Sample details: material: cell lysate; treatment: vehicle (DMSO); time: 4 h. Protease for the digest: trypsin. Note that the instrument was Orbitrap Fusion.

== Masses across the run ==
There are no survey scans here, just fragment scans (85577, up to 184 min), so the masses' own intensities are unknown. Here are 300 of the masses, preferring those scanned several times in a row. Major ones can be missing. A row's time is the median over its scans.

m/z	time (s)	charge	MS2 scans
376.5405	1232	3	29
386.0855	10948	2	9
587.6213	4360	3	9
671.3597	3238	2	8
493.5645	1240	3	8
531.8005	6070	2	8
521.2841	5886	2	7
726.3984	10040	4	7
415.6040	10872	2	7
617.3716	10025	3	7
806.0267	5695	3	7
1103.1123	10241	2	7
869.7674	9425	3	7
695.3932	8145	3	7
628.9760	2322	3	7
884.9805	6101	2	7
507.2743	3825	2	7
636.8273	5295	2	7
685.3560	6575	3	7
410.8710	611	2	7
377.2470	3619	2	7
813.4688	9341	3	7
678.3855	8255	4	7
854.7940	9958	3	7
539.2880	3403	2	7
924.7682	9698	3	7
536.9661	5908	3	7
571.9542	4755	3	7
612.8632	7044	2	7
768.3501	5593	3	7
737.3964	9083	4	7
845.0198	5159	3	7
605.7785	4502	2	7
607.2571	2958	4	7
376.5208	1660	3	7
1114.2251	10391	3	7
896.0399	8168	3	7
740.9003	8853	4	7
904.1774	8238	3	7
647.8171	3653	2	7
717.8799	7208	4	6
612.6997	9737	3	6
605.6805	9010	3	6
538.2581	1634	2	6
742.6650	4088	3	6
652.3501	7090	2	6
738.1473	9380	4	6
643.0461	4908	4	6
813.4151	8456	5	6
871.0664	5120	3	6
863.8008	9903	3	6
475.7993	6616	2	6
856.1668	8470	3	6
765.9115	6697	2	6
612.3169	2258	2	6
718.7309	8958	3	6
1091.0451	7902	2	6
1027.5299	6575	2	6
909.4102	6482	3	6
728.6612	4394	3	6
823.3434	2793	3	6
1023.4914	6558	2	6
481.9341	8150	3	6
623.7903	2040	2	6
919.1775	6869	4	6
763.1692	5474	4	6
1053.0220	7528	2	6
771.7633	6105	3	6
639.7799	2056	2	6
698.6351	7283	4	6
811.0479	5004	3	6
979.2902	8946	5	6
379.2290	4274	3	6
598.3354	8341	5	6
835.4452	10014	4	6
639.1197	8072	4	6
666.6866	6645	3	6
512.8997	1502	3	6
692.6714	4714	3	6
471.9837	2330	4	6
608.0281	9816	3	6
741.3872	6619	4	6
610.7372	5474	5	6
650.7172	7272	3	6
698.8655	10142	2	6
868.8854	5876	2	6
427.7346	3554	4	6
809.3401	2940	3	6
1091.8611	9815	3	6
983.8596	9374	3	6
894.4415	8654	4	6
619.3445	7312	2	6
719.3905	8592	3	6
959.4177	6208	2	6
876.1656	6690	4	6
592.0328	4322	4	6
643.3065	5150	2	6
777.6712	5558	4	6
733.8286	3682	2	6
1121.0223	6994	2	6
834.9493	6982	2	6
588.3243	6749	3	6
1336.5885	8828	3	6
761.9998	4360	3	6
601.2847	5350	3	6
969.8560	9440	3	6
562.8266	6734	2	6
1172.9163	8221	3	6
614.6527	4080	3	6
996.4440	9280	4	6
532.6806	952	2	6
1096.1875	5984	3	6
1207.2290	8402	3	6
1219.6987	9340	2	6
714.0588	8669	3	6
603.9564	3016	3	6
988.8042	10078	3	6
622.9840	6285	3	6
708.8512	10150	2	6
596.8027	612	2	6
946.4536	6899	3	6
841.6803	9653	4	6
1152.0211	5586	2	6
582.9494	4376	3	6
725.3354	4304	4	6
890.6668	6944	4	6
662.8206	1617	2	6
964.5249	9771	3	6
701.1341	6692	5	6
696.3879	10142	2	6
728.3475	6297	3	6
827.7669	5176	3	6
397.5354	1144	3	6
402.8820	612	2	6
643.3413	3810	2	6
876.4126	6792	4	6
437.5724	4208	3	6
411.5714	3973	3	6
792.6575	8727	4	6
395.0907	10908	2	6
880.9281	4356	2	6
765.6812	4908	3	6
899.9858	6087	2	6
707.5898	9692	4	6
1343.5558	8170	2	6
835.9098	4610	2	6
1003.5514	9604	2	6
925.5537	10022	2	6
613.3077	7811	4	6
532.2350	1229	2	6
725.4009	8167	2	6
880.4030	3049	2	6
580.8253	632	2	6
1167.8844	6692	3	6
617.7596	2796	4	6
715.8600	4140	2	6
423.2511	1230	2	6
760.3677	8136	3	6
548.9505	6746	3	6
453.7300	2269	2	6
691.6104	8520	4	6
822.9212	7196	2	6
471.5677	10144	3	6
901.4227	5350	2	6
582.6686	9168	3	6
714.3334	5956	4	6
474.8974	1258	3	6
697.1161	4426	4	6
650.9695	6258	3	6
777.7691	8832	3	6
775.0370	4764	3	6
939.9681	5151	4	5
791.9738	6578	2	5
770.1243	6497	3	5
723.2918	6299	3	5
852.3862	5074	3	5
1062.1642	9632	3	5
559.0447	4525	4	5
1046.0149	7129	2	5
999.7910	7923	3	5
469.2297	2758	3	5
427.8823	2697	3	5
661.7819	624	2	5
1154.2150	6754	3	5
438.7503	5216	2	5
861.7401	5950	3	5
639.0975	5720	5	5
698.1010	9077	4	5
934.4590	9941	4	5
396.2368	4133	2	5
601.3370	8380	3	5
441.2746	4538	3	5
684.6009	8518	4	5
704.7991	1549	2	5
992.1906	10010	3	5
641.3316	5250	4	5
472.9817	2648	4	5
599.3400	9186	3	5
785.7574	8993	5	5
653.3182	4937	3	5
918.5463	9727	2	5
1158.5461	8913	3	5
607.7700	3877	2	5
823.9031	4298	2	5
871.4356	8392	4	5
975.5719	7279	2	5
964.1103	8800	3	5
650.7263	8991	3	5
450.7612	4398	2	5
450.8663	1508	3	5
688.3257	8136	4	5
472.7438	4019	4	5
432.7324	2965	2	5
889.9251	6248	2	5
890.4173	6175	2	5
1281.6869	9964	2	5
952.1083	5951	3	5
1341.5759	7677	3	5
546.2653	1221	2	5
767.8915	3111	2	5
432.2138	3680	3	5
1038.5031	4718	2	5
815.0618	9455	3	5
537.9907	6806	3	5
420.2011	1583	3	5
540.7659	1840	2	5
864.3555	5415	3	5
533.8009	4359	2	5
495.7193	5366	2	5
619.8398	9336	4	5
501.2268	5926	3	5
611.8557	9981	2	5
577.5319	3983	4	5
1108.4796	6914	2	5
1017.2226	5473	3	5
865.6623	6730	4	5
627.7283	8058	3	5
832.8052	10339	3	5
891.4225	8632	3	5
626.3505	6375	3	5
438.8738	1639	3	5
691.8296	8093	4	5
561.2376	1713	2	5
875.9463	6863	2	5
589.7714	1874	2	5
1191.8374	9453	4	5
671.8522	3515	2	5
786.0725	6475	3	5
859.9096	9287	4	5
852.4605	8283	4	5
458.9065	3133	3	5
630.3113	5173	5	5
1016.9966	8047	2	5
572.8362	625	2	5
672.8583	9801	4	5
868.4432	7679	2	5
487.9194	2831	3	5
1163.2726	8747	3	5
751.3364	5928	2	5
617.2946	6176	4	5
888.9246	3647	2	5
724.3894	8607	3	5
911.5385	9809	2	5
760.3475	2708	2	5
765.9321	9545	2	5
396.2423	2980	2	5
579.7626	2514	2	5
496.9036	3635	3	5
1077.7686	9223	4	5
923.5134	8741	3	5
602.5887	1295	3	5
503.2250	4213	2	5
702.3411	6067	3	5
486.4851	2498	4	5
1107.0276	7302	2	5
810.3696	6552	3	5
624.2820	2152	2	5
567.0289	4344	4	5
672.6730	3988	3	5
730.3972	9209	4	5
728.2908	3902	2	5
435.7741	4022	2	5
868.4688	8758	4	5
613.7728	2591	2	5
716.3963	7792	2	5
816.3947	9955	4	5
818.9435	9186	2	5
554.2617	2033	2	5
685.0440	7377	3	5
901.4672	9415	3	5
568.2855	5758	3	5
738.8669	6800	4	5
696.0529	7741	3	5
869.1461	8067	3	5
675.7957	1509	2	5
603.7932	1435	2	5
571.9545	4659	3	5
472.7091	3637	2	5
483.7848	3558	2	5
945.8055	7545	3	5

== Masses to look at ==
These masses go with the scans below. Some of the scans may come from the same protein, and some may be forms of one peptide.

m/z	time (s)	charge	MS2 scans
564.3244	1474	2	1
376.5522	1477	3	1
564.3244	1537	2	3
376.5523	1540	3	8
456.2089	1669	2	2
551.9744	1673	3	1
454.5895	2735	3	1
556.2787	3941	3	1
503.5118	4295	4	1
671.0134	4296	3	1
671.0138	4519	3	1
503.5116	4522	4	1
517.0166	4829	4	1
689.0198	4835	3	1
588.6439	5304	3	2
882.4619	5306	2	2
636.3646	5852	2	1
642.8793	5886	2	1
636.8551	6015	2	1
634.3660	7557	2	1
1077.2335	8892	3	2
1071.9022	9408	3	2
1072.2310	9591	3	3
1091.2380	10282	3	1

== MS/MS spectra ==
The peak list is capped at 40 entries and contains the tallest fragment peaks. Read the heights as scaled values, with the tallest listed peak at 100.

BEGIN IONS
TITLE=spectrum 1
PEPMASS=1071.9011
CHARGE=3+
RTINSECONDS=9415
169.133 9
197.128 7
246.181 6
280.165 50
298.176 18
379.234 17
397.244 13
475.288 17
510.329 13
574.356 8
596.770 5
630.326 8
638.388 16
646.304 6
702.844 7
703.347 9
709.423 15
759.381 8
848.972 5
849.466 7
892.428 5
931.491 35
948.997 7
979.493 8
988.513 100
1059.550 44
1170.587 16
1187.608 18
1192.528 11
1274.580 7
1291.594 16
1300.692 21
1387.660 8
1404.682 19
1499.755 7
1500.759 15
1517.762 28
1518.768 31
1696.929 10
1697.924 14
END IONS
ID: VGMTQIFDENGVLIPVTVLQAGPC[+58.0055]VVTQVK, probable, 90%
From: Large ribosomal subunit protein uL3 (rplC, C0CVI6, [Clostridium] asparagiforme)
Marked peaks:
y2+	246.181
y4+	475.288
y5+	574.356
y8+	931.491
y9+	988.513
y10+	1059.550
y11+	1187.608
y12+	1300.692
y16+	1696.929
y16++	848.972
b6+	630.326
b8+	892.428
b11+	1192.528
b12+	1291.594
b13+	1404.682
b14+	1517.762
y11-NH3+	1170.587
b7-H2O+	759.381
b12-NH3+	1274.580
b13-NH3+	1387.660
b14-H2O+	1499.755
int. PV-CO	169.133
int. PV	197.128
int. PVT-H2O	280.165
int. PVT	298.176
int. PVTV	397.244
int. PVTVL	510.329
int. PVTVLQ	638.388
y16++ iso1	849.466
b14+ iso1	1518.768
y16+ iso1	1697.924

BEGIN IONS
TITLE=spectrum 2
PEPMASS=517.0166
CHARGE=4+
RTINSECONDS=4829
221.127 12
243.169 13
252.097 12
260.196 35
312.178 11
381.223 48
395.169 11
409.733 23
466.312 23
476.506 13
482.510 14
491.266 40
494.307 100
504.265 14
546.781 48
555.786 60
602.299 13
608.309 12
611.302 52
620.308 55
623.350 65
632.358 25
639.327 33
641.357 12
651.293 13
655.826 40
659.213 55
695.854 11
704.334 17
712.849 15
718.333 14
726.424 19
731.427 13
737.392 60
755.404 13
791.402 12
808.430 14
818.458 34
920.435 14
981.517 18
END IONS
ID: ELRLENAEEYSVKDEIK, confident, 99%
From: Large ribosomal subunit protein uL3 (rplC, C0CVI6, [Clostridium] asparagiforme)
Marked peaks:
y2+	260.196
y4+	504.265
y5+	632.358
y6+	731.427
y7+	818.458
y7++	409.733
y8+	981.517
y8++	491.266
y9++	555.786
y10++	620.308
y11++	655.826
y12++	712.849
y15+++	608.309
b5+	641.357
b6+	755.404
y2-NH3+	243.169
y9-H2O++	546.781
y10-H2O++	611.302
y12-NH3++	704.334
b3-H2O+	381.223
b4-H2O+	494.307
b5-H2O+	623.350
b5-H2O++	312.178
b6-H2O+	737.392
b7-H2O+	808.430

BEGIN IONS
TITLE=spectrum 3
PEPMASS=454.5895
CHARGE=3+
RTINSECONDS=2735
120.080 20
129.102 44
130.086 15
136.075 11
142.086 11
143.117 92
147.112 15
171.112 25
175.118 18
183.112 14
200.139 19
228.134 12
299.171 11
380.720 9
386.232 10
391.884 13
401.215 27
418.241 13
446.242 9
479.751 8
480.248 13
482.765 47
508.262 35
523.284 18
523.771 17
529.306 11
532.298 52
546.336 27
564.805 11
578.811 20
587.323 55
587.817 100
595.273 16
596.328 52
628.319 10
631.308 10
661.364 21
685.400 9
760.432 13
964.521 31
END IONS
ID: AVQVGFVDKRDK, confident, 99%
From: Large ribosomal subunit protein uL3 (rplC, C0CVI6, [Clostridium] asparagiforme)
Marked peaks:
y1+	147.112
y3+	418.241
y4+	546.336
y5+	661.364
y6+	760.432
y6++	380.720
y8+	964.521
y8++	482.765
y9++	532.298
y10++	596.328
b2+	171.112
b3+	299.171
y1-H2O+	129.102
y1-NH3+	130.086
y3-NH3+	401.215
y4-NH3+	529.306
y10-H2O++	587.323
y10-NH3++	587.817
a2+	143.117
int. VQ-CO	200.139
int. VQ	228.134
Imm-F	120.080

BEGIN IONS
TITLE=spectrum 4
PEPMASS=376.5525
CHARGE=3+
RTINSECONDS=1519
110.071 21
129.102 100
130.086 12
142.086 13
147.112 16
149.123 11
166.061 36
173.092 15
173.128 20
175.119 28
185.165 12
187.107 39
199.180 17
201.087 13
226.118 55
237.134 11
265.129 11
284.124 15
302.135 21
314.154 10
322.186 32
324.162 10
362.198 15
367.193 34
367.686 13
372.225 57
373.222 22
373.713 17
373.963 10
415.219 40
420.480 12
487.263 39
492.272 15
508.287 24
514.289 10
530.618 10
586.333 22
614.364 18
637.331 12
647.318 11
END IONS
ID: DK(cm)LVNKPQK, likely, 70%
From: Large ribosomal subunit protein uL3 (rplC, C0CVI6, [Clostridium] asparagiforme), if the peptide is right
Marked peaks:
y1+	147.112
y3+	372.225
y5+	614.364
b2+	302.135
b3+	415.219
b4+	514.289
y1-H2O+	129.102
y1-NH3+	130.086
b2-H2O+	284.124

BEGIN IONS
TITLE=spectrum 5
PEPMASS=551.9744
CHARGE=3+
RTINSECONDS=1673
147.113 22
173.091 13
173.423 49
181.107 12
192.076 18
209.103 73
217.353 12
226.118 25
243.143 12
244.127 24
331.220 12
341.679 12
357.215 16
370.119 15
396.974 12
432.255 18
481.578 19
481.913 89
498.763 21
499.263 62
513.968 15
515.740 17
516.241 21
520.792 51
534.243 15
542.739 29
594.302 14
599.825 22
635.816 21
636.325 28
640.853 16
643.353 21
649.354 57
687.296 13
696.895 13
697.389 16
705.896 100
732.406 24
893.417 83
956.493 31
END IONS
ID: DKLVNKPQKGHFDK, likely, 80%
From: Large ribosomal subunit protein uL3 (rplC, C0CVI6, [Clostridium] asparagiforme), if the peptide is right
Marked peaks:
y1+	147.113
y8+	956.493
y10++	599.825
y11++	649.354
y12++	705.896
b2+	244.127
b3+	357.215
b12++	696.895
y11-NH3++	640.853
y12-NH3++	697.389
b2-H2O+	226.118

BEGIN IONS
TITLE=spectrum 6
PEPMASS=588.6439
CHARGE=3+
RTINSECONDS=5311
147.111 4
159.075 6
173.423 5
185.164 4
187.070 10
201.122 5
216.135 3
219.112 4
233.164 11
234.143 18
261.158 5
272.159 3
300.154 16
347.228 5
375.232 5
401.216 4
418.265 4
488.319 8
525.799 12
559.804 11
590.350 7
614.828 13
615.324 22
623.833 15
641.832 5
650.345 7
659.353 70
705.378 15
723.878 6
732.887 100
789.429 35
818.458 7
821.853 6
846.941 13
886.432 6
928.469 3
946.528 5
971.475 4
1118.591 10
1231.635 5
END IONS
ID: ADIFAQGDKIDATAISK, confident, 99%
From: Large ribosomal subunit protein uL3 (rplC, C0CVI6, [Clostridium] asparagiforme)
Marked peaks:
y1+	147.111
y2+	234.143
y3+	347.228
y4+	418.265
y6+	590.350
y7+	705.378
y8+	818.458
y11+	1118.591
y11++	559.804
y12++	623.833
y13++	659.353
y14++	732.887
y15++	789.429
y16++	846.941
b2+	187.070
b3+	300.154
y2-H2O+	216.135
y4-NH3++	201.122
y8-NH3++	401.216
y12-H2O++	614.828
y12-NH3++	615.324
y13-H2O++	650.345
y14-H2O++	723.878
a2+	159.075
a3+	272.159
int. FA	219.112
int. IF-CO	233.164
int. IF	261.158

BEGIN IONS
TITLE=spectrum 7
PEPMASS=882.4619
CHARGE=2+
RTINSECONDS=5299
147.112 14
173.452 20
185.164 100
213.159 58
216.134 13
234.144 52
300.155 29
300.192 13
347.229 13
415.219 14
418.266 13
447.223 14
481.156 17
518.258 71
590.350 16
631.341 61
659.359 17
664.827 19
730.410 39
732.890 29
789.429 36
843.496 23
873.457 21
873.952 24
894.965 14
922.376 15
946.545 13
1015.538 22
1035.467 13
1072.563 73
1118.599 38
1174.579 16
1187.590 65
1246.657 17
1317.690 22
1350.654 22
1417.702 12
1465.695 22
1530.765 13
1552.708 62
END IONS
Same neutral mass as scan 6, in a different charge state and at about the same time. Shared peaks include that scan's y2+, y3+, y4+, y6+, y11+, y13++, y14++ and y15++.
ID: ADIFAQGDKIDATAISK, confident, 99%
From: Large ribosomal subunit protein uL3 (rplC, C0CVI6, [Clostridium] asparagiforme)
Marked peaks:
y1+	147.112
y2+	234.144
y3+	347.229
y4+	418.266
y6+	590.350
y9+	946.545
y11+	1118.599
y12+	1246.657
y13+	1317.690
y13++	659.359
y14++	732.890
y15++	789.429
b3+	300.155
b4+	447.223
b5+	518.258
b11+	1174.579
b14+	1417.702
b15+	1530.765
y2-H2O+	216.134
b13-H2O++	664.827
p-H2O++	873.457
p-NH3++	873.952
Probably co-isolated: IVSDYDGGDIVLNQEK/2 at m/z 882.94, with b2+ 213.159, b3+ 300.192, b4+ 415.219, y5+ 631.341, y6+ 730.410, y7+ 843.496, b9+ 922.376, y9+ 1015.538, b10+ 1035.467, y10+ 1072.563, y11+ 1187.590, y12+ 1350.654, y14+ 1552.708

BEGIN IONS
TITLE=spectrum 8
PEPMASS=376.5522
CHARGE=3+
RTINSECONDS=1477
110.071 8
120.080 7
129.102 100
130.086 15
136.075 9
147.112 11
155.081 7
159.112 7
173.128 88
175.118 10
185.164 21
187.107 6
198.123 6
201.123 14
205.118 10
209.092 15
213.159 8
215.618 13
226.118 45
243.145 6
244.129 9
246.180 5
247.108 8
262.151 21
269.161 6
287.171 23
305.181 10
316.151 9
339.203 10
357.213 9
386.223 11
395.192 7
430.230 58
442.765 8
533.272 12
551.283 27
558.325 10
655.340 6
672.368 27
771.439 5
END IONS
ID: no confident match

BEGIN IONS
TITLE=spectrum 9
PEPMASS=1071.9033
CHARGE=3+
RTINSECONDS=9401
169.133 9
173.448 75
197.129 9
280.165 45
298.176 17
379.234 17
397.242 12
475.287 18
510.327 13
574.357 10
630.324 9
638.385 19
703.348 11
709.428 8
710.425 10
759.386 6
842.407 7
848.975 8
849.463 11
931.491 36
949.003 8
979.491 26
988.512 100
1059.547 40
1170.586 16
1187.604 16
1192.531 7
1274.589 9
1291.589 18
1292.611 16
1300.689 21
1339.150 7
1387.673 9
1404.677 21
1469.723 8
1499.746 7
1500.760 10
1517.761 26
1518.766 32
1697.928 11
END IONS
The same precursor as scan 1 and at about the same time. Recurring here: scan 1's y4+, y5+, y8+, y9+, y10+, y11+, y12+ and y16++.
ID: VGMTQIFDENGVLIPVTVLQAGPC[+58.0055]VVTQVK, probable, 90%
From: Large ribosomal subunit protein uL3 (rplC, C0CVI6, [Clostridium] asparagiforme)
Marked peaks:
y4+	475.287
y5+	574.357
y8+	931.491
y9+	988.512
y10+	1059.547
y11+	1187.604
y12+	1300.689
y16++	848.975
b6+	630.324
b11+	1192.531
b12+	1291.589
b13+	1404.677
b14+	1517.761
y11-NH3+	1170.586
b7-H2O+	759.386
b14-H2O+	1499.746
int. PV-CO	169.133
int. PV	197.129
int. PVT-H2O	280.165
int. PVT	298.176
int. PVTV	397.242
int. PVTVL	510.327
int. PVTVLQ	638.385
b14-H2O+ iso1	1500.760
b14+ iso1	1518.766

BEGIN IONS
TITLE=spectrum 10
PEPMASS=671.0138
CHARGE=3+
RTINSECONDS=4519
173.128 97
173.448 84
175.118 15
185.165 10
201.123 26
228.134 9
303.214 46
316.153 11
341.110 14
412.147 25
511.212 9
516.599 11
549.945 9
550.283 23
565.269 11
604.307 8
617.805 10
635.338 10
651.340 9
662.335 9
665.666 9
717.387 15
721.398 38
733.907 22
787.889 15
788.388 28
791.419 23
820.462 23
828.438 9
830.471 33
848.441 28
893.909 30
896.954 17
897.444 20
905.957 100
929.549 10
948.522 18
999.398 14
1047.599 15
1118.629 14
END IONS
ID: TVDNDGYKAVQVGFVDKR, confident, 99%
From: Large ribosomal subunit protein uL3 (rplC, C0CVI6, [Clostridium] asparagiforme)
Marked peaks:
y1+	175.118
y2+	303.214
y6+	721.398
y7+	820.462
y8+	948.522
y9+	1047.599
y10+	1118.629
y13++	733.907
y14++	791.419
y15++	848.441
y16++	905.957
y16+++	604.307
b2+	201.123
b3+	316.153
y16-H2O++	896.954
y16-NH3++	897.444
b15-H2O++	788.388
a2+	173.128
int. VQ	228.134

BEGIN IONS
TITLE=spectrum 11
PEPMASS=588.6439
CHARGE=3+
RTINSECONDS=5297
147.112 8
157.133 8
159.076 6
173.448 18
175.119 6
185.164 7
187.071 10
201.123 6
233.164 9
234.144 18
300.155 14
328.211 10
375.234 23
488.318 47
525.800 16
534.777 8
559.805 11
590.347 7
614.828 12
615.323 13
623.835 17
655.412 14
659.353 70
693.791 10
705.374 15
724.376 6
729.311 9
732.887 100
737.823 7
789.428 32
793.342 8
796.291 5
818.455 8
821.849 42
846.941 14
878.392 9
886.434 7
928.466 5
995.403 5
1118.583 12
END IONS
Same precursor as scan 6 and at about the same time. Recurring here: scan 6's y7+, y8+, y11++, y12++, y13++, y14++, y15++ and y16++.
ID: ADIFAQGDKIDATAISK, confident, 99%
From: Large ribosomal subunit protein uL3 (rplC, C0CVI6, [Clostridium] asparagiforme)
Marked peaks:
y1+	147.112
y2+	234.144
y6+	590.347
y7+	705.374
y8+	818.455
y11++	559.805
y12++	623.835
y13++	659.353
y14++	732.887
y15++	789.428
y16++	846.941
b2+	187.071
b3+	300.155
y4-NH3++	201.123
y12-H2O++	614.828
y12-NH3++	615.323
y14-NH3++	724.376
a2+	159.076

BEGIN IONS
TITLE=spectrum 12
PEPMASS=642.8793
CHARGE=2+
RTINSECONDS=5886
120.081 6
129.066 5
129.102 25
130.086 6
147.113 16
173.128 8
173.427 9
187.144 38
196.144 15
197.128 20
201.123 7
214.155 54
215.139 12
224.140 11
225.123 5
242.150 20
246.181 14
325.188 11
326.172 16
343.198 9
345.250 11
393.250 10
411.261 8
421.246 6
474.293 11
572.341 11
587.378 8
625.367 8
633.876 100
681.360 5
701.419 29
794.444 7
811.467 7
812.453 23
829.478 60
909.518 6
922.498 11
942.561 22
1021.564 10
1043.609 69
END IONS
ID: QITIQNLEVVK, confident, 99%
From: Large ribosomal subunit protein uL3 (rplC, C0CVI6, [Clostridium] asparagiforme)
Marked peaks:
y1+	147.113
y2+	246.181
y3+	345.250
y4+	474.293
y5+	587.378
y6+	701.419
y7+	829.478
y8+	942.561
y9+	1043.609
b2+	242.150
b3+	343.198
b7+	811.467
y1-H2O+	129.102
y1-NH3+	130.086
y7-NH3+	812.453
b2-H2O+	224.140
b2-NH3+	225.123
b3-H2O+	325.188
b3-NH3+	326.172
b6-NH3+	681.360
b7-NH3+	794.444
b8-H2O+	922.498
b9-H2O+	1021.564
a2+	214.155
p-H2O++	633.876
int. IT-CO	187.144
int. IT-H2O	197.128
int. IT	215.139

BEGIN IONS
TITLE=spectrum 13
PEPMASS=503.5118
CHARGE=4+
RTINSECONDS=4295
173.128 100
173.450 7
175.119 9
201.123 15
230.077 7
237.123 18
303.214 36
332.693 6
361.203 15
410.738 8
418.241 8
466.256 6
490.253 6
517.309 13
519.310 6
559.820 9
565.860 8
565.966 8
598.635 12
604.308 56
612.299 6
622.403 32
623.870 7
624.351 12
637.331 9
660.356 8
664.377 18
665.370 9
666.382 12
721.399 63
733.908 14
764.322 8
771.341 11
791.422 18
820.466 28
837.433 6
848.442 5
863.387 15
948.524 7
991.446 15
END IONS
Same neutral mass as scan 10, at another charge, but 4 min earlier. Recurring here: that scan's y2+, y6+, y7+, y8+, y13++, y14++, y15++ and y16+++.
ID: TVDNDGYKAVQVGFVDKR, confident, 99%
From: Large ribosomal subunit protein uL3 (rplC, C0CVI6, [Clostridium] asparagiforme)
Marked peaks:
y1+	175.119
y2+	303.214
y3+	418.241
y4+	517.309
y5+	664.377
y5++	332.693
y6+	721.399
y6++	361.203
y7+	820.466
y7++	410.738
y8+	948.524
y10++	559.820
y11++	623.870
y13++	733.908
y14++	791.422
y15++	848.442
y15+++	565.966
y16+++	604.308
y17+++	637.331
b2+	201.123
y8-NH3++	466.256
a2+	173.128
int. DN	230.077

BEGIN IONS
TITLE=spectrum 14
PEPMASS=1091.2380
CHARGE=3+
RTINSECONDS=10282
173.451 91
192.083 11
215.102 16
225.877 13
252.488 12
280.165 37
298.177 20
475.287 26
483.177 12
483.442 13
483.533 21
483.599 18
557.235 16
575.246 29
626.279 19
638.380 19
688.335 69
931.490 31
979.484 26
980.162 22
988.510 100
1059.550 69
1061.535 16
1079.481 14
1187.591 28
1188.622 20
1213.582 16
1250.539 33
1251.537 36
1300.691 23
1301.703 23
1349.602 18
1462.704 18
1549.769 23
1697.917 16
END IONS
ID: [+42.0106]-VGM[+15.9949]TQIFDENGVLIPVTVLQAGPC[+58.0055]VVTQVK, possible, 40%
From: Large ribosomal subunit protein uL3 (rplC, C0CVI6, [Clostridium] asparagiforme), if the peptide is right
Marked peaks:
y4+	475.287
y8+	931.490
y9+	988.510
y10+	1059.550
y11+	1187.591
y12+	1300.691
b5+	575.246
b6+	688.335
b9+	1079.481
b11+	1250.539
b12+	1349.602
b13+	1462.704
b5-H2O+	557.235
int. PVT-H2O	280.165
int. PVT	298.177
b11+ iso1	1251.537
y12+ iso1	1301.703

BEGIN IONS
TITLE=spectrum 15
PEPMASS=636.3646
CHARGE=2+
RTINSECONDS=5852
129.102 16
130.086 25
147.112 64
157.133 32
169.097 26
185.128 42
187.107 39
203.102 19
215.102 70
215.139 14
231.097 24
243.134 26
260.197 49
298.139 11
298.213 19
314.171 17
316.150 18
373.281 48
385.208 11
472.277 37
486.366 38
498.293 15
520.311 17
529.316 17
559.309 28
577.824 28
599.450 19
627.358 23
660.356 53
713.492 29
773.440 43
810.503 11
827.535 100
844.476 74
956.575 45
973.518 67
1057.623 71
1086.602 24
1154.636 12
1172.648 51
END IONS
ID: VDTENNLLLIK, confident, 99%
From: Large ribosomal subunit protein uL3 (rplC, C0CVI6, [Clostridium] asparagiforme)
Marked peaks:
y1+	147.112
y2+	260.197
y3+	373.281
y4+	486.366
y5+	599.450
y6+	713.492
y7+	827.535
y8+	956.575
y9+	1057.623
y9++	529.316
y10+	1172.648
b2+	215.102
b3+	316.150
y1-H2O+	129.102
y1-NH3+	130.086
y7-NH3+	810.503
y9-H2O++	520.311
y10-H2O+	1154.636
y10-H2O++	577.824
b3-H2O+	298.139
a2+	187.107
p-H2O++	627.358
int. TE-CO	203.102
int. TE	231.097
Probably co-isolated: ALIEALTSPEVK/2 at m/z 635.87, with b2+ 185.128, b3+ 298.213, y4+ 472.277, b5+ 498.293, y5+ 559.309, y6+ 660.356, y7+ 773.440, y8+ 844.476, y9+ 973.518, y10+ 1086.602

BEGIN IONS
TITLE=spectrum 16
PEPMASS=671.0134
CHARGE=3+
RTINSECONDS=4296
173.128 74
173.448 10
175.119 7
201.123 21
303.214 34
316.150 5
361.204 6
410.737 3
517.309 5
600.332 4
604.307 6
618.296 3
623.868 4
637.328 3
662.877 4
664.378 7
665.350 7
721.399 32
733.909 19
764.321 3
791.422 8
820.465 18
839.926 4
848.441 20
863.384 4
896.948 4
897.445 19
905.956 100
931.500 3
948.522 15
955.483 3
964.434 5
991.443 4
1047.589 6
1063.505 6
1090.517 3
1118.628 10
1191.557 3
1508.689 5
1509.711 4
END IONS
Same neutral mass as scan 13, in a different charge state and at about the same time. Shared peaks include scan 13's y7++, y8+, y11++, y13++, y14++, y15++, y16+++ and y17+++.
ID: TVDNDGYKAVQVGFVDKR, confident, 99%
From: Large ribosomal subunit protein uL3 (rplC, C0CVI6, [Clostridium] asparagiforme)
Marked peaks:
y1+	175.119
y2+	303.214
y4+	517.309
y5+	664.378
y6+	721.399
y6++	361.204
y7+	820.465
y7++	410.737
y8+	948.522
y9+	1047.589
y10+	1118.628
y11++	623.868
y13++	733.909
y14++	791.422
y15++	848.441
y16++	905.956
y16+++	604.307
y17++	955.483
y17+++	637.328
b2+	201.123
b3+	316.150
b9+	964.434
b10+	1063.505
b11+	1191.557
y8-NH3+	931.500
y15-NH3++	839.926
y16-H2O++	896.948
y16-NH3++	897.445
a2+	173.128

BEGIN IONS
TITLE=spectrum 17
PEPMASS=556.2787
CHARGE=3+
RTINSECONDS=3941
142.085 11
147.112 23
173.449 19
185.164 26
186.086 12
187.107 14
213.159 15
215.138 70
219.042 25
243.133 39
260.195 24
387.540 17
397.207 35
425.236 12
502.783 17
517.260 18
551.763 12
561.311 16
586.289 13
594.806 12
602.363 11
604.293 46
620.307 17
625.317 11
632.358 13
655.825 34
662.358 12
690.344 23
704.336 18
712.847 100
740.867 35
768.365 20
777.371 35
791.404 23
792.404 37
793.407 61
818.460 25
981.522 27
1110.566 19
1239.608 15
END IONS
Against scan 2, this peptide measures about 398.22 Da lighter. The peaks in common include scan 2's y2+, y5+, y7+, y8+, y10++, y11++ and y12++. Shifted by that mass: scan 2's b5+ to 243.133 (b2+ here).
ID: LENAEEYSVKDEIK, confident, 99%
From: Large ribosomal subunit protein uL3 (rplC, C0CVI6, [Clostridium] asparagiforme)
Marked peaks:
y1+	147.112
y2+	260.195
y5+	632.358
y7+	818.460
y8+	981.522
y9+	1110.566
y10+	1239.608
y10++	620.307
y11++	655.825
y12++	712.847
y13++	777.371
b2+	243.133
y12-NH3++	704.336
y13-H2O++	768.365
a2+	215.138
int. NA	186.086
int. SV	187.107

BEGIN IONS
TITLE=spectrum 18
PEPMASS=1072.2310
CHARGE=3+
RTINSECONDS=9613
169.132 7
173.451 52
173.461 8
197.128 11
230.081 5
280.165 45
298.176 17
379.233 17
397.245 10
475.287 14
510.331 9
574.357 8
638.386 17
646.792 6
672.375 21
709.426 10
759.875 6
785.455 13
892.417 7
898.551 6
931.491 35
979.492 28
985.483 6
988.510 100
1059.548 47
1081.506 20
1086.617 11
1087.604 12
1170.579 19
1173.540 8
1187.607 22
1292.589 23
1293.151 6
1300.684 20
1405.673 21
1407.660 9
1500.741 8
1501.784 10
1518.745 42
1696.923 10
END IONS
Relative to scan 9, the neutral mass is about 0.98 Da heavier. Recurring here: that scan's y4+, y5+, y8+, y9+, y10+, y11+ and y12+. Moved by the same mass: scan 9's b12+ to 1292.589, b13+ to 1405.673, b14+ to 1518.745.
ID: VGMTQIFDEN[+0.9840]GVLIPVTVLQAGPC[+58.0055]VVTQVK, probable, 85%
From: Large ribosomal subunit protein uL3 (rplC, C0CVI6, [Clostridium] asparagiforme)
Marked peaks:
y4+	475.287
y5+	574.357
y8+	931.491
y9+	988.510
y10+	1059.548
y11+	1187.607
y12+	1300.684
y16+	1696.923
b8+	892.417
b12+	1292.589
b13+	1405.673
b14+	1518.745
y11-NH3+	1170.579
b14-H2O+	1500.741
int. PV-CO	169.132
int. PV	197.128
int. PVT-H2O	280.165
int. PVT	298.176
int. PVTV	397.245
int. PVTVL	510.331
int. PVTVLQ	638.386

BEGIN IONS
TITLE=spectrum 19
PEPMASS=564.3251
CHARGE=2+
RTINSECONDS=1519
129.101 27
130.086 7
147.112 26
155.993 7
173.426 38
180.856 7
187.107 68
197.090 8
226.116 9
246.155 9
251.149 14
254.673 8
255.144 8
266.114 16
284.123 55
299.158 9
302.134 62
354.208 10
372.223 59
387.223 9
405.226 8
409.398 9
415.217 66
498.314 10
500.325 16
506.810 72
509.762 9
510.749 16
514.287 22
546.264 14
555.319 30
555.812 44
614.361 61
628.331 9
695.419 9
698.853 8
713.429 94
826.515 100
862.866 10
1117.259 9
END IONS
ID: DK(cm)LVNKPQK, likely, 75%
From: Large ribosomal subunit protein uL3 (rplC, C0CVI6, [Clostridium] asparagiforme), if the peptide is right
Marked peaks:
y1+	147.112
y3+	372.223
y5+	614.361
y6+	713.429
y7+	826.515
y8++	506.810
b2+	302.134
b3+	415.217
b4+	514.287
b5+	628.331
y1-H2O+	129.101
y1-NH3+	130.086
b2-H2O+	284.123
a3+	387.223
p-H2O++	555.319
p-NH3++	555.812
int. PQ	226.116

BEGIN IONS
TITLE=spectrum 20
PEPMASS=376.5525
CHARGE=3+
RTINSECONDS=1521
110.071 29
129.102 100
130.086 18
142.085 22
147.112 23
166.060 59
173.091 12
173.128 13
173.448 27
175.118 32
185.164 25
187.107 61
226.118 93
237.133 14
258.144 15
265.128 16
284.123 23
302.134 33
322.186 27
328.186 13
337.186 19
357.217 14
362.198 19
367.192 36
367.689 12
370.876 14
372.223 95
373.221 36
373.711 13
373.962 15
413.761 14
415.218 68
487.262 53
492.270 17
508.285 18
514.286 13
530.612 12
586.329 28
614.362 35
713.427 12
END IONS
ID: DK(cm)LVNKPQK, likely, 75%
From: Large ribosomal subunit protein uL3 (rplC, C0CVI6, [Clostridium] asparagiforme), if the peptide is right
Marked peaks:
y1+	147.112
y3+	372.223
y5+	614.362
y6+	713.427
y6++	357.217
y7++	413.761
b2+	302.134
b3+	415.218
b4+	514.286
y1-H2O+	129.102
y1-NH3+	130.086
y2-NH3+	258.144
b2-H2O+	284.123
p-NH3+++	370.876

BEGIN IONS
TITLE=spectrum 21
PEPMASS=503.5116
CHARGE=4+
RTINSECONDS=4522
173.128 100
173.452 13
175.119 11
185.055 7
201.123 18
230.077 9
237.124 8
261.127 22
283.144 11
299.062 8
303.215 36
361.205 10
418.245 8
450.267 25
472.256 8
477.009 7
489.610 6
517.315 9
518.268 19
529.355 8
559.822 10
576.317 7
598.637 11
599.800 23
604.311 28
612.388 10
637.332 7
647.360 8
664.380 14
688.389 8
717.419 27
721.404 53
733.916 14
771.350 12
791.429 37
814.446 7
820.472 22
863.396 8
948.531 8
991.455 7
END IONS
Same precursor as scan 13, but 4 min later. Recurring here: scan 13's y6++, y7+, y8+, y10++, y13++, y14++, y16+++ and y17+++.
ID: TVDNDGYKAVQVGFVDKR, confident, 99%
From: Large ribosomal subunit protein uL3 (rplC, C0CVI6, [Clostridium] asparagiforme)
Marked peaks:
y1+	175.119
y2+	303.215
y3+	418.245
y4+	517.315
y5+	664.380
y6+	721.404
y6++	361.205
y7+	820.472
y8+	948.531
y10++	559.822
y13++	733.916
y13+++	489.610
y14++	791.429
y16+++	604.311
y17+++	637.332
b2+	201.123
y5-NH3+	647.360
a2+	173.128
int. DN	230.077

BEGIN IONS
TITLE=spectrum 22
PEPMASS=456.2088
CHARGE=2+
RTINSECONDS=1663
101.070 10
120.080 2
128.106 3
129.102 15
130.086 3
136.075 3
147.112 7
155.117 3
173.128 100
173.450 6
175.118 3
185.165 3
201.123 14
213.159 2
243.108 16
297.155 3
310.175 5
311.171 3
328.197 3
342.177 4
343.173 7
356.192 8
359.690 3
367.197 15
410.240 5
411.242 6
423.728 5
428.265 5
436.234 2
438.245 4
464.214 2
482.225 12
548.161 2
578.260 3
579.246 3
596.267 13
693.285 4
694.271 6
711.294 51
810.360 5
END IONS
ID: TVDNDGYK, confident, 99%
From: Large ribosomal subunit protein uL3 (rplC, C0CVI6, [Clostridium] asparagiforme)
Marked peaks:
y1+	147.112
y2+	310.175
y3+	367.197
y4+	482.225
y5+	596.267
y6+	711.294
y7+	810.360
b2+	201.123
y1-H2O+	129.102
y1-NH3+	130.086
y4-H2O+	464.214
y5-H2O+	578.260
y5-NH3+	579.246
y6-H2O+	693.285
y6-NH3+	694.271
a2+	173.128
Imm-Y	136.075

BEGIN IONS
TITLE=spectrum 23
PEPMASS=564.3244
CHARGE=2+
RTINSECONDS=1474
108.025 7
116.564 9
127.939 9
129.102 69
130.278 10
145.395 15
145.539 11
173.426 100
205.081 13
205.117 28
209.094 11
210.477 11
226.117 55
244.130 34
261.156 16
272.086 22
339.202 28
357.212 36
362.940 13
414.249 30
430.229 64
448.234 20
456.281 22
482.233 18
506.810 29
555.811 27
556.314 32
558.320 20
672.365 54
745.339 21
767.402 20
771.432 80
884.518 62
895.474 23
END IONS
ID: no confident match

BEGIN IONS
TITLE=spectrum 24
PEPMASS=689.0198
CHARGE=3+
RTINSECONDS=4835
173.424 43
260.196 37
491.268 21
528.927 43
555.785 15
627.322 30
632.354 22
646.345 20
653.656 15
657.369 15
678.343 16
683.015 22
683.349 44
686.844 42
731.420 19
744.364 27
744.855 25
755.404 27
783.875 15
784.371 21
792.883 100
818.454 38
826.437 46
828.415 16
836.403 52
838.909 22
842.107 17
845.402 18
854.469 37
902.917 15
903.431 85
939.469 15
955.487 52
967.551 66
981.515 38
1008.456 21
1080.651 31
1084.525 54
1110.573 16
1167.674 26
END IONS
The same neutral mass as scan 2, at another charge and at about the same time. Recurring here: scan 2's b6+, y2+, y5+, y6+, y7+, y8+, y8++ and y9++.
ID: ELRLENAEEYSVKDEIK, confident, 99%
From: Large ribosomal subunit protein uL3 (rplC, C0CVI6, [Clostridium] asparagiforme)
Marked peaks:
y2+	260.196
y5+	632.354
y6+	731.420
y7+	818.454
y8+	981.515
y8++	491.268
y9+	1110.573
y9++	555.785
b6+	755.404
b7+	826.437
b8+	955.487
b9+	1084.525
b14++	838.909
b15++	903.431
p-H2O+++	683.015
p-NH3+++	683.349

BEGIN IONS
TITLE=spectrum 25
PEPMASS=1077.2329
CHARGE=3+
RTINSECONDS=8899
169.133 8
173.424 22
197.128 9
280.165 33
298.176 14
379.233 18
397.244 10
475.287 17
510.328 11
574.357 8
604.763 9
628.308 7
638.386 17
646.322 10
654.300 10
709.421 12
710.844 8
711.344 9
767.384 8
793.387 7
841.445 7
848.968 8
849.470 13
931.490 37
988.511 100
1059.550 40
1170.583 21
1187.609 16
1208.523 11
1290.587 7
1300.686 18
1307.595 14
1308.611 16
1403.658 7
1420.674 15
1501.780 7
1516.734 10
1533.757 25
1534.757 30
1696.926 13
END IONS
Relative to scan 9, the neutral mass is about 15.99 Da heavier. Recurring here: that scan's y4+, y5+, y8+, y9+, y10+, y11+, y12+ and y16++. Shifted by that mass: scan 9's b6+ to 646.322, b11+ to 1208.523, b12+ to 1307.595, b13+ to 1420.674, b14+ to 1533.757.
ID: VGM[+15.9949]TQIFDENGVLIPVTVLQAGPC[+58.0055]VVTQVK, probable, 90%
From: Large ribosomal subunit protein uL3 (rplC, C0CVI6, [Clostridium] asparagiforme)
Marked peaks:
y4+	475.287
y5+	574.357
y8+	931.490
y9+	988.511
y10+	1059.550
y11+	1187.609
y12+	1300.686
y16+	1696.926
y16++	848.968
b6+	646.322
b7+	793.387
b11+	1208.523
b12+	1307.595
b13+	1420.674
b14+	1533.757
y11-NH3+	1170.583
b6-H2O+	628.308
b13-NH3+	1403.658
b14-NH3+	1516.734
int. PV-CO	169.133
int. PV	197.128
int. PVT-H2O	280.165
int. PVT	298.176
int. PVTV	397.244
int. PVTVL	510.328
int. PVTVLQ	638.386
y16++ iso1	849.470
b14+ iso1	1534.757

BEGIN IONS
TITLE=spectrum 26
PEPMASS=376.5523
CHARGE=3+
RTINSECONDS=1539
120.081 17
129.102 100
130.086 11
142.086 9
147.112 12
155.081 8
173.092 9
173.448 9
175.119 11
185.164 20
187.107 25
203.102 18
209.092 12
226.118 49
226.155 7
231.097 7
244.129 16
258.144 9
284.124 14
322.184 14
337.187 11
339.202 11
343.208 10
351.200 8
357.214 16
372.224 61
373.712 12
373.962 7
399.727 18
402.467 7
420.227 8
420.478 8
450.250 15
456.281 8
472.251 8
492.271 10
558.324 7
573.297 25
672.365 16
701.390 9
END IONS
ID: DKLVNK(cm)PQK, likely, 75%
From: Large ribosomal subunit protein uL3 (rplC, C0CVI6, [Clostridium] asparagiforme), if the peptide is right
Marked peaks:
y1+	147.112
y3+	372.224
y4+	558.324
y5+	672.365
b2+	244.129
b3+	357.214
b4+	456.281
y1-H2O+	129.102
y1-NH3+	130.086
y2-NH3+	258.144
b2-H2O+	226.118
b3-H2O+	339.202

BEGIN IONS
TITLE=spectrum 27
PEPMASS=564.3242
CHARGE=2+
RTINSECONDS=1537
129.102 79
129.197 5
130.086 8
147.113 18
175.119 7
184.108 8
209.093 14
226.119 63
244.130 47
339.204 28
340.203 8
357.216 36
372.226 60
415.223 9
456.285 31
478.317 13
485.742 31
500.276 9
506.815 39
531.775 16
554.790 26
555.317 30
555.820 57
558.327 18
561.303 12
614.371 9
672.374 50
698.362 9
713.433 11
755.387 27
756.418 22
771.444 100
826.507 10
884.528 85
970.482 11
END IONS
ID: DKLVNK(cm)PQK, likely, 75%
From: Large ribosomal subunit protein uL3 (rplC, C0CVI6, [Clostridium] asparagiforme), if the peptide is right
Marked peaks:
y1+	147.113
y3+	372.226
y4+	558.327
y5+	672.374
y6+	771.444
y7+	884.528
y8++	506.815
b2+	244.130
b3+	357.216
b4+	456.285
b6+	756.418
y1-H2O+	129.102
y1-NH3+	130.086
b2-H2O+	226.119
b3-H2O+	339.204
p-H2O++	555.317
p-NH3++	555.820

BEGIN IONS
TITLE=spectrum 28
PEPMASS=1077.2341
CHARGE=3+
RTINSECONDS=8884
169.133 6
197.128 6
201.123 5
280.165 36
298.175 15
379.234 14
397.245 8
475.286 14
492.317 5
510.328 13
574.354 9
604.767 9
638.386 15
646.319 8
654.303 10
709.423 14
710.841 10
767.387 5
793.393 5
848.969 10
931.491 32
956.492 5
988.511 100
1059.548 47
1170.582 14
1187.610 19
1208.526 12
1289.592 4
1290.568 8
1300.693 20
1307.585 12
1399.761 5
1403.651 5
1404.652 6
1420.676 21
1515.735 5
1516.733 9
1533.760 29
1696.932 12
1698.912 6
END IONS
The same precursor as scan 25 and at about the same time. Shared peaks include scan 25's y5+, y8+, y9+, y10+, y11+, y12+, y16+ and y16++.
ID: VGM[+15.9949]TQIFDENGVLIPVTVLQAGPC[+58.0055]VVTQVK, probable, 90%
From: Large ribosomal subunit protein uL3 (rplC, C0CVI6, [Clostridium] asparagiforme)
Marked peaks:
y4+	475.286
y5+	574.354
y8+	931.491
y9+	988.511
y10+	1059.548
y11+	1187.610
y12+	1300.693
y13+	1399.761
y16+	1696.932
y16++	848.969
b6+	646.319
b7+	793.393
b11+	1208.526
b12+	1307.585
b13+	1420.676
b14+	1533.760
y11-NH3+	1170.582
b12-H2O+	1289.592
b12-NH3+	1290.568
b13-NH3+	1403.651
b14-H2O+	1515.735
b14-NH3+	1516.733
int. PV-CO	169.133
int. PV	197.128
int. VT	201.123
int. PVT-H2O	280.165
int. PVT	298.175
int. PVTV	397.245
int. PVTVL	510.328
int. PVTVLQ	638.386
b13-NH3+ iso1	1404.652

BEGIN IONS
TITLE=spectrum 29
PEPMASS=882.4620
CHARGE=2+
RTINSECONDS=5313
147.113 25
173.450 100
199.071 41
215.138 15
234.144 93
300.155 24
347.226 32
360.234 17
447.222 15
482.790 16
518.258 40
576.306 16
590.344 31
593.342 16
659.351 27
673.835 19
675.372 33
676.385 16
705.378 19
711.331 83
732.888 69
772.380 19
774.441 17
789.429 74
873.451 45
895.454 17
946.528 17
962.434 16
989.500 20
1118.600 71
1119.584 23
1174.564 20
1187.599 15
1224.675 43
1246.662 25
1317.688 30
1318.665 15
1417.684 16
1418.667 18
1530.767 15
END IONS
The same precursor as scan 7 and at about the same time. Shared peaks include that scan's y3+, y6+, y11+, y12+, y13+, y13++, y14++ and y15++.
ID: ADIFAQGDKIDATAISK, confident, 99%
From: Large ribosomal subunit protein uL3 (rplC, C0CVI6, [Clostridium] asparagiforme)
Marked peaks:
y1+	147.113
y2+	234.144
y3+	347.226
y6+	590.344
y7+	705.378
y11+	1118.600
y12+	1246.662
y13+	1317.688
y13++	659.351
y14++	732.888
y15++	789.429
b3+	300.155
b4+	447.222
b5+	518.258
b11+	1174.564
b13++	673.835
b14+	1417.684
b15+	1530.767
p-H2O++	873.451

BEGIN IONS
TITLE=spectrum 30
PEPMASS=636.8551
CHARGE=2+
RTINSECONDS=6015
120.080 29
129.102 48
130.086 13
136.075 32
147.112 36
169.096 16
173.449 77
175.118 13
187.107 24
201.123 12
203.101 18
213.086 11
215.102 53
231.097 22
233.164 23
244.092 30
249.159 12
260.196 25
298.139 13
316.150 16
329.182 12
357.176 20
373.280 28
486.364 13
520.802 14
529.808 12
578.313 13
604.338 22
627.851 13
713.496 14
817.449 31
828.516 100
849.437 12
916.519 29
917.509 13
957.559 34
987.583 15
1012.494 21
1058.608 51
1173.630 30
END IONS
Against scan 15, the neutral mass is about 0.98 Da heavier. Shared peaks include that scan's b2+, b3+, y1+, y2+, y3+, y4+ and y6+. Shifted by that mass, divided by the ion's charge: that scan's y7+ to 828.516, y8+ to 957.559, y9+ to 1058.608, y9++ to 529.808, y10+ to 1173.630.
ID: VDTEN(deam)NLLLIK, probable, 90%; else VDTENN(deam)LLLIK, unlikely, 5%
Same sequence; the site is what is uncertain.
From: Large ribosomal subunit protein uL3 (rplC, C0CVI6, [Clostridium] asparagiforme)
Marked peaks for the first candidate:
y1+	147.112
y2+	260.196
y3+	373.280
y4+	486.364
y6+	713.496
y7+	828.516
y8+	957.559
y9+	1058.608
y9++	529.808
y10+	1173.630
b2+	215.102
b3+	316.150
y1-H2O+	129.102
y1-NH3+	130.086
y9-H2O++	520.802
y10-H2O++	578.313
b3-H2O+	298.139
a2+	187.107
p-H2O++	627.851
int. TE-CO	203.101
int. TE-H2O	213.086
int. TE	231.097

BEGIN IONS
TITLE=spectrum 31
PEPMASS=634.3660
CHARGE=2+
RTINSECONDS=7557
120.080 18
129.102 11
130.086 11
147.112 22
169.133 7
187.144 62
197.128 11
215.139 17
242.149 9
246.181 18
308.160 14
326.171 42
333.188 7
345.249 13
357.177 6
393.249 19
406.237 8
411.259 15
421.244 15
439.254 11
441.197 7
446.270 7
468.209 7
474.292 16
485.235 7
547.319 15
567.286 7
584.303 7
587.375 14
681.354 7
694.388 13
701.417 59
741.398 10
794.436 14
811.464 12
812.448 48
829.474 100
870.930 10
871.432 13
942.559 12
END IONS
Against scan 12, this peptide measures about 17.03 Da lighter. Recurring here: scan 12's y1+, y2+, y3+, y4+, y5+, y6+, y7+ and y8+. Shifted by that mass: that scan's b3+ to 326.171, b7+ to 794.436.
ID: (pyro)-QITIQNLEVVK, confident, 99%
From: Large ribosomal subunit protein uL3 (rplC, C0CVI6, [Clostridium] asparagiforme)
Marked peaks:
y1+	147.112
y2+	246.181
y3+	345.249
y4+	474.292
y5+	587.375
y6+	701.417
y7+	829.474
y8+	942.559
b3+	326.171
b4+	439.254
b6+	681.354
b7+	794.436
y1-H2O+	129.102
y1-NH3+	130.086
y7-H2O+	811.464
y7-NH3+	812.448
y7-H2O++	406.237
b3-H2O+	308.160
b4-H2O+	421.244
a2+	197.128
a4+	411.259
int. IT-CO	187.144
int. IT	215.139
int. IQ	242.149
int. NLE	357.177
int. QNLE	485.235

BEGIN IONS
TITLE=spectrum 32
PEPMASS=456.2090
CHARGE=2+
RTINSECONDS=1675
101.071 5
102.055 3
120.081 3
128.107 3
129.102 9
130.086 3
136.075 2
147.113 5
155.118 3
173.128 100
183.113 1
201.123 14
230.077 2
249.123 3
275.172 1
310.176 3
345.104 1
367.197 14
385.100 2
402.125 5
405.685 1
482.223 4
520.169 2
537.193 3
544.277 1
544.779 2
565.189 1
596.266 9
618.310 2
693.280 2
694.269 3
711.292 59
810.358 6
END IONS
Same precursor as scan 22 and at about the same time. Shared peaks include that scan's b2+, y1+, y2+, y3+, y4+, y5+, y6+ and y7+.
ID: TVDNDGYK, confident, 99%
From: Large ribosomal subunit protein uL3 (rplC, C0CVI6, [Clostridium] asparagiforme)
Marked peaks:
y1+	147.113
y2+	310.176
y3+	367.197
y4+	482.223
y5+	596.266
y6+	711.292
y7+	810.358
y7++	405.685
b2+	201.123
y1-H2O+	129.102
y1-NH3+	130.086
y6-H2O+	693.280
y6-NH3+	694.269
b2-H2O+	183.113
a2+	173.128
int. DN	230.077
int. DND	345.104
int. DNDG	402.125
Imm-Y	136.075

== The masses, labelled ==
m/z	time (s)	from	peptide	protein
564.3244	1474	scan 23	unknown	-
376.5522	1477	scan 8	unknown	-
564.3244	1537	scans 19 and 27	DKLVNK(cm)PQK (uncertain)	rplC, if the peptide is right
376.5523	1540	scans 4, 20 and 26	DKLVNK(cm)PQK (uncertain)	rplC, if the peptide is right
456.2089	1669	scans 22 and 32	TVDNDGYK	rplC
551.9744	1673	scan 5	DKLVNKPQKGHFDK (uncertain)	rplC, if the peptide is right
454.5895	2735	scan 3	AVQVGFVDKRDK	rplC
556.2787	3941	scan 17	LENAEEYSVKDEIK	rplC
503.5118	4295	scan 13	TVDNDGYKAVQVGFVDKR	rplC
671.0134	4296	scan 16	TVDNDGYKAVQVGFVDKR	rplC
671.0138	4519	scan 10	TVDNDGYKAVQVGFVDKR	rplC
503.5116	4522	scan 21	TVDNDGYKAVQVGFVDKR	rplC
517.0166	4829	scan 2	ELRLENAEEYSVKDEIK	rplC
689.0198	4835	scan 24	ELRLENAEEYSVKDEIK	rplC
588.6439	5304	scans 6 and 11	ADIFAQGDKIDATAISK	rplC
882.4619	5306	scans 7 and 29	ADIFAQGDKIDATAISK	rplC
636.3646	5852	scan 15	VDTENNLLLIK	rplC
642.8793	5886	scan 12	QITIQNLEVVK	rplC
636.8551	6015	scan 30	VDTEN(deam)NLLLIK (site uncertain)	rplC
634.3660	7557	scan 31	(pyro)-QITIQNLEVVK	rplC
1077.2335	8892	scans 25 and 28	VGM[+15.9949]TQIFDENGVLIPVTVLQAGPC[+58.0055]VVTQVK	rplC
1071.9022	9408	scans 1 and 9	VGMTQIFDENGVLIPVTVLQAGPC[+58.0055]VVTQVK	rplC
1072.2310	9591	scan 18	VGMTQIFDEN[+0.9840]GVLIPVTVLQAGPC[+58.0055]VVTQVK	rplC
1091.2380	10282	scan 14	[+42.0106]-VGM[+15.9949]TQIFDENGVLIPVTVLQAGPC[+58.0055]VVTQVK (only a guess)	rplC, if the peptide is right

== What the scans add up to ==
- Scans 1, 2, 3, 6, 7, 9, 10, 11, 12, 13, 15, 16, 17, 18, 21, 22, 24, 25, 28, 29, 30, 31 and 32: 9 peptides of Large ribosomal subunit protein uL3 (rplC, C0CVI6, [Clostridium] asparagiforme). These scans cover residues 10-59, 82-115 and 169-190 of its 211 residues. Scans 4, 5, 14, 19, 20, 26 and 27 may belong here too.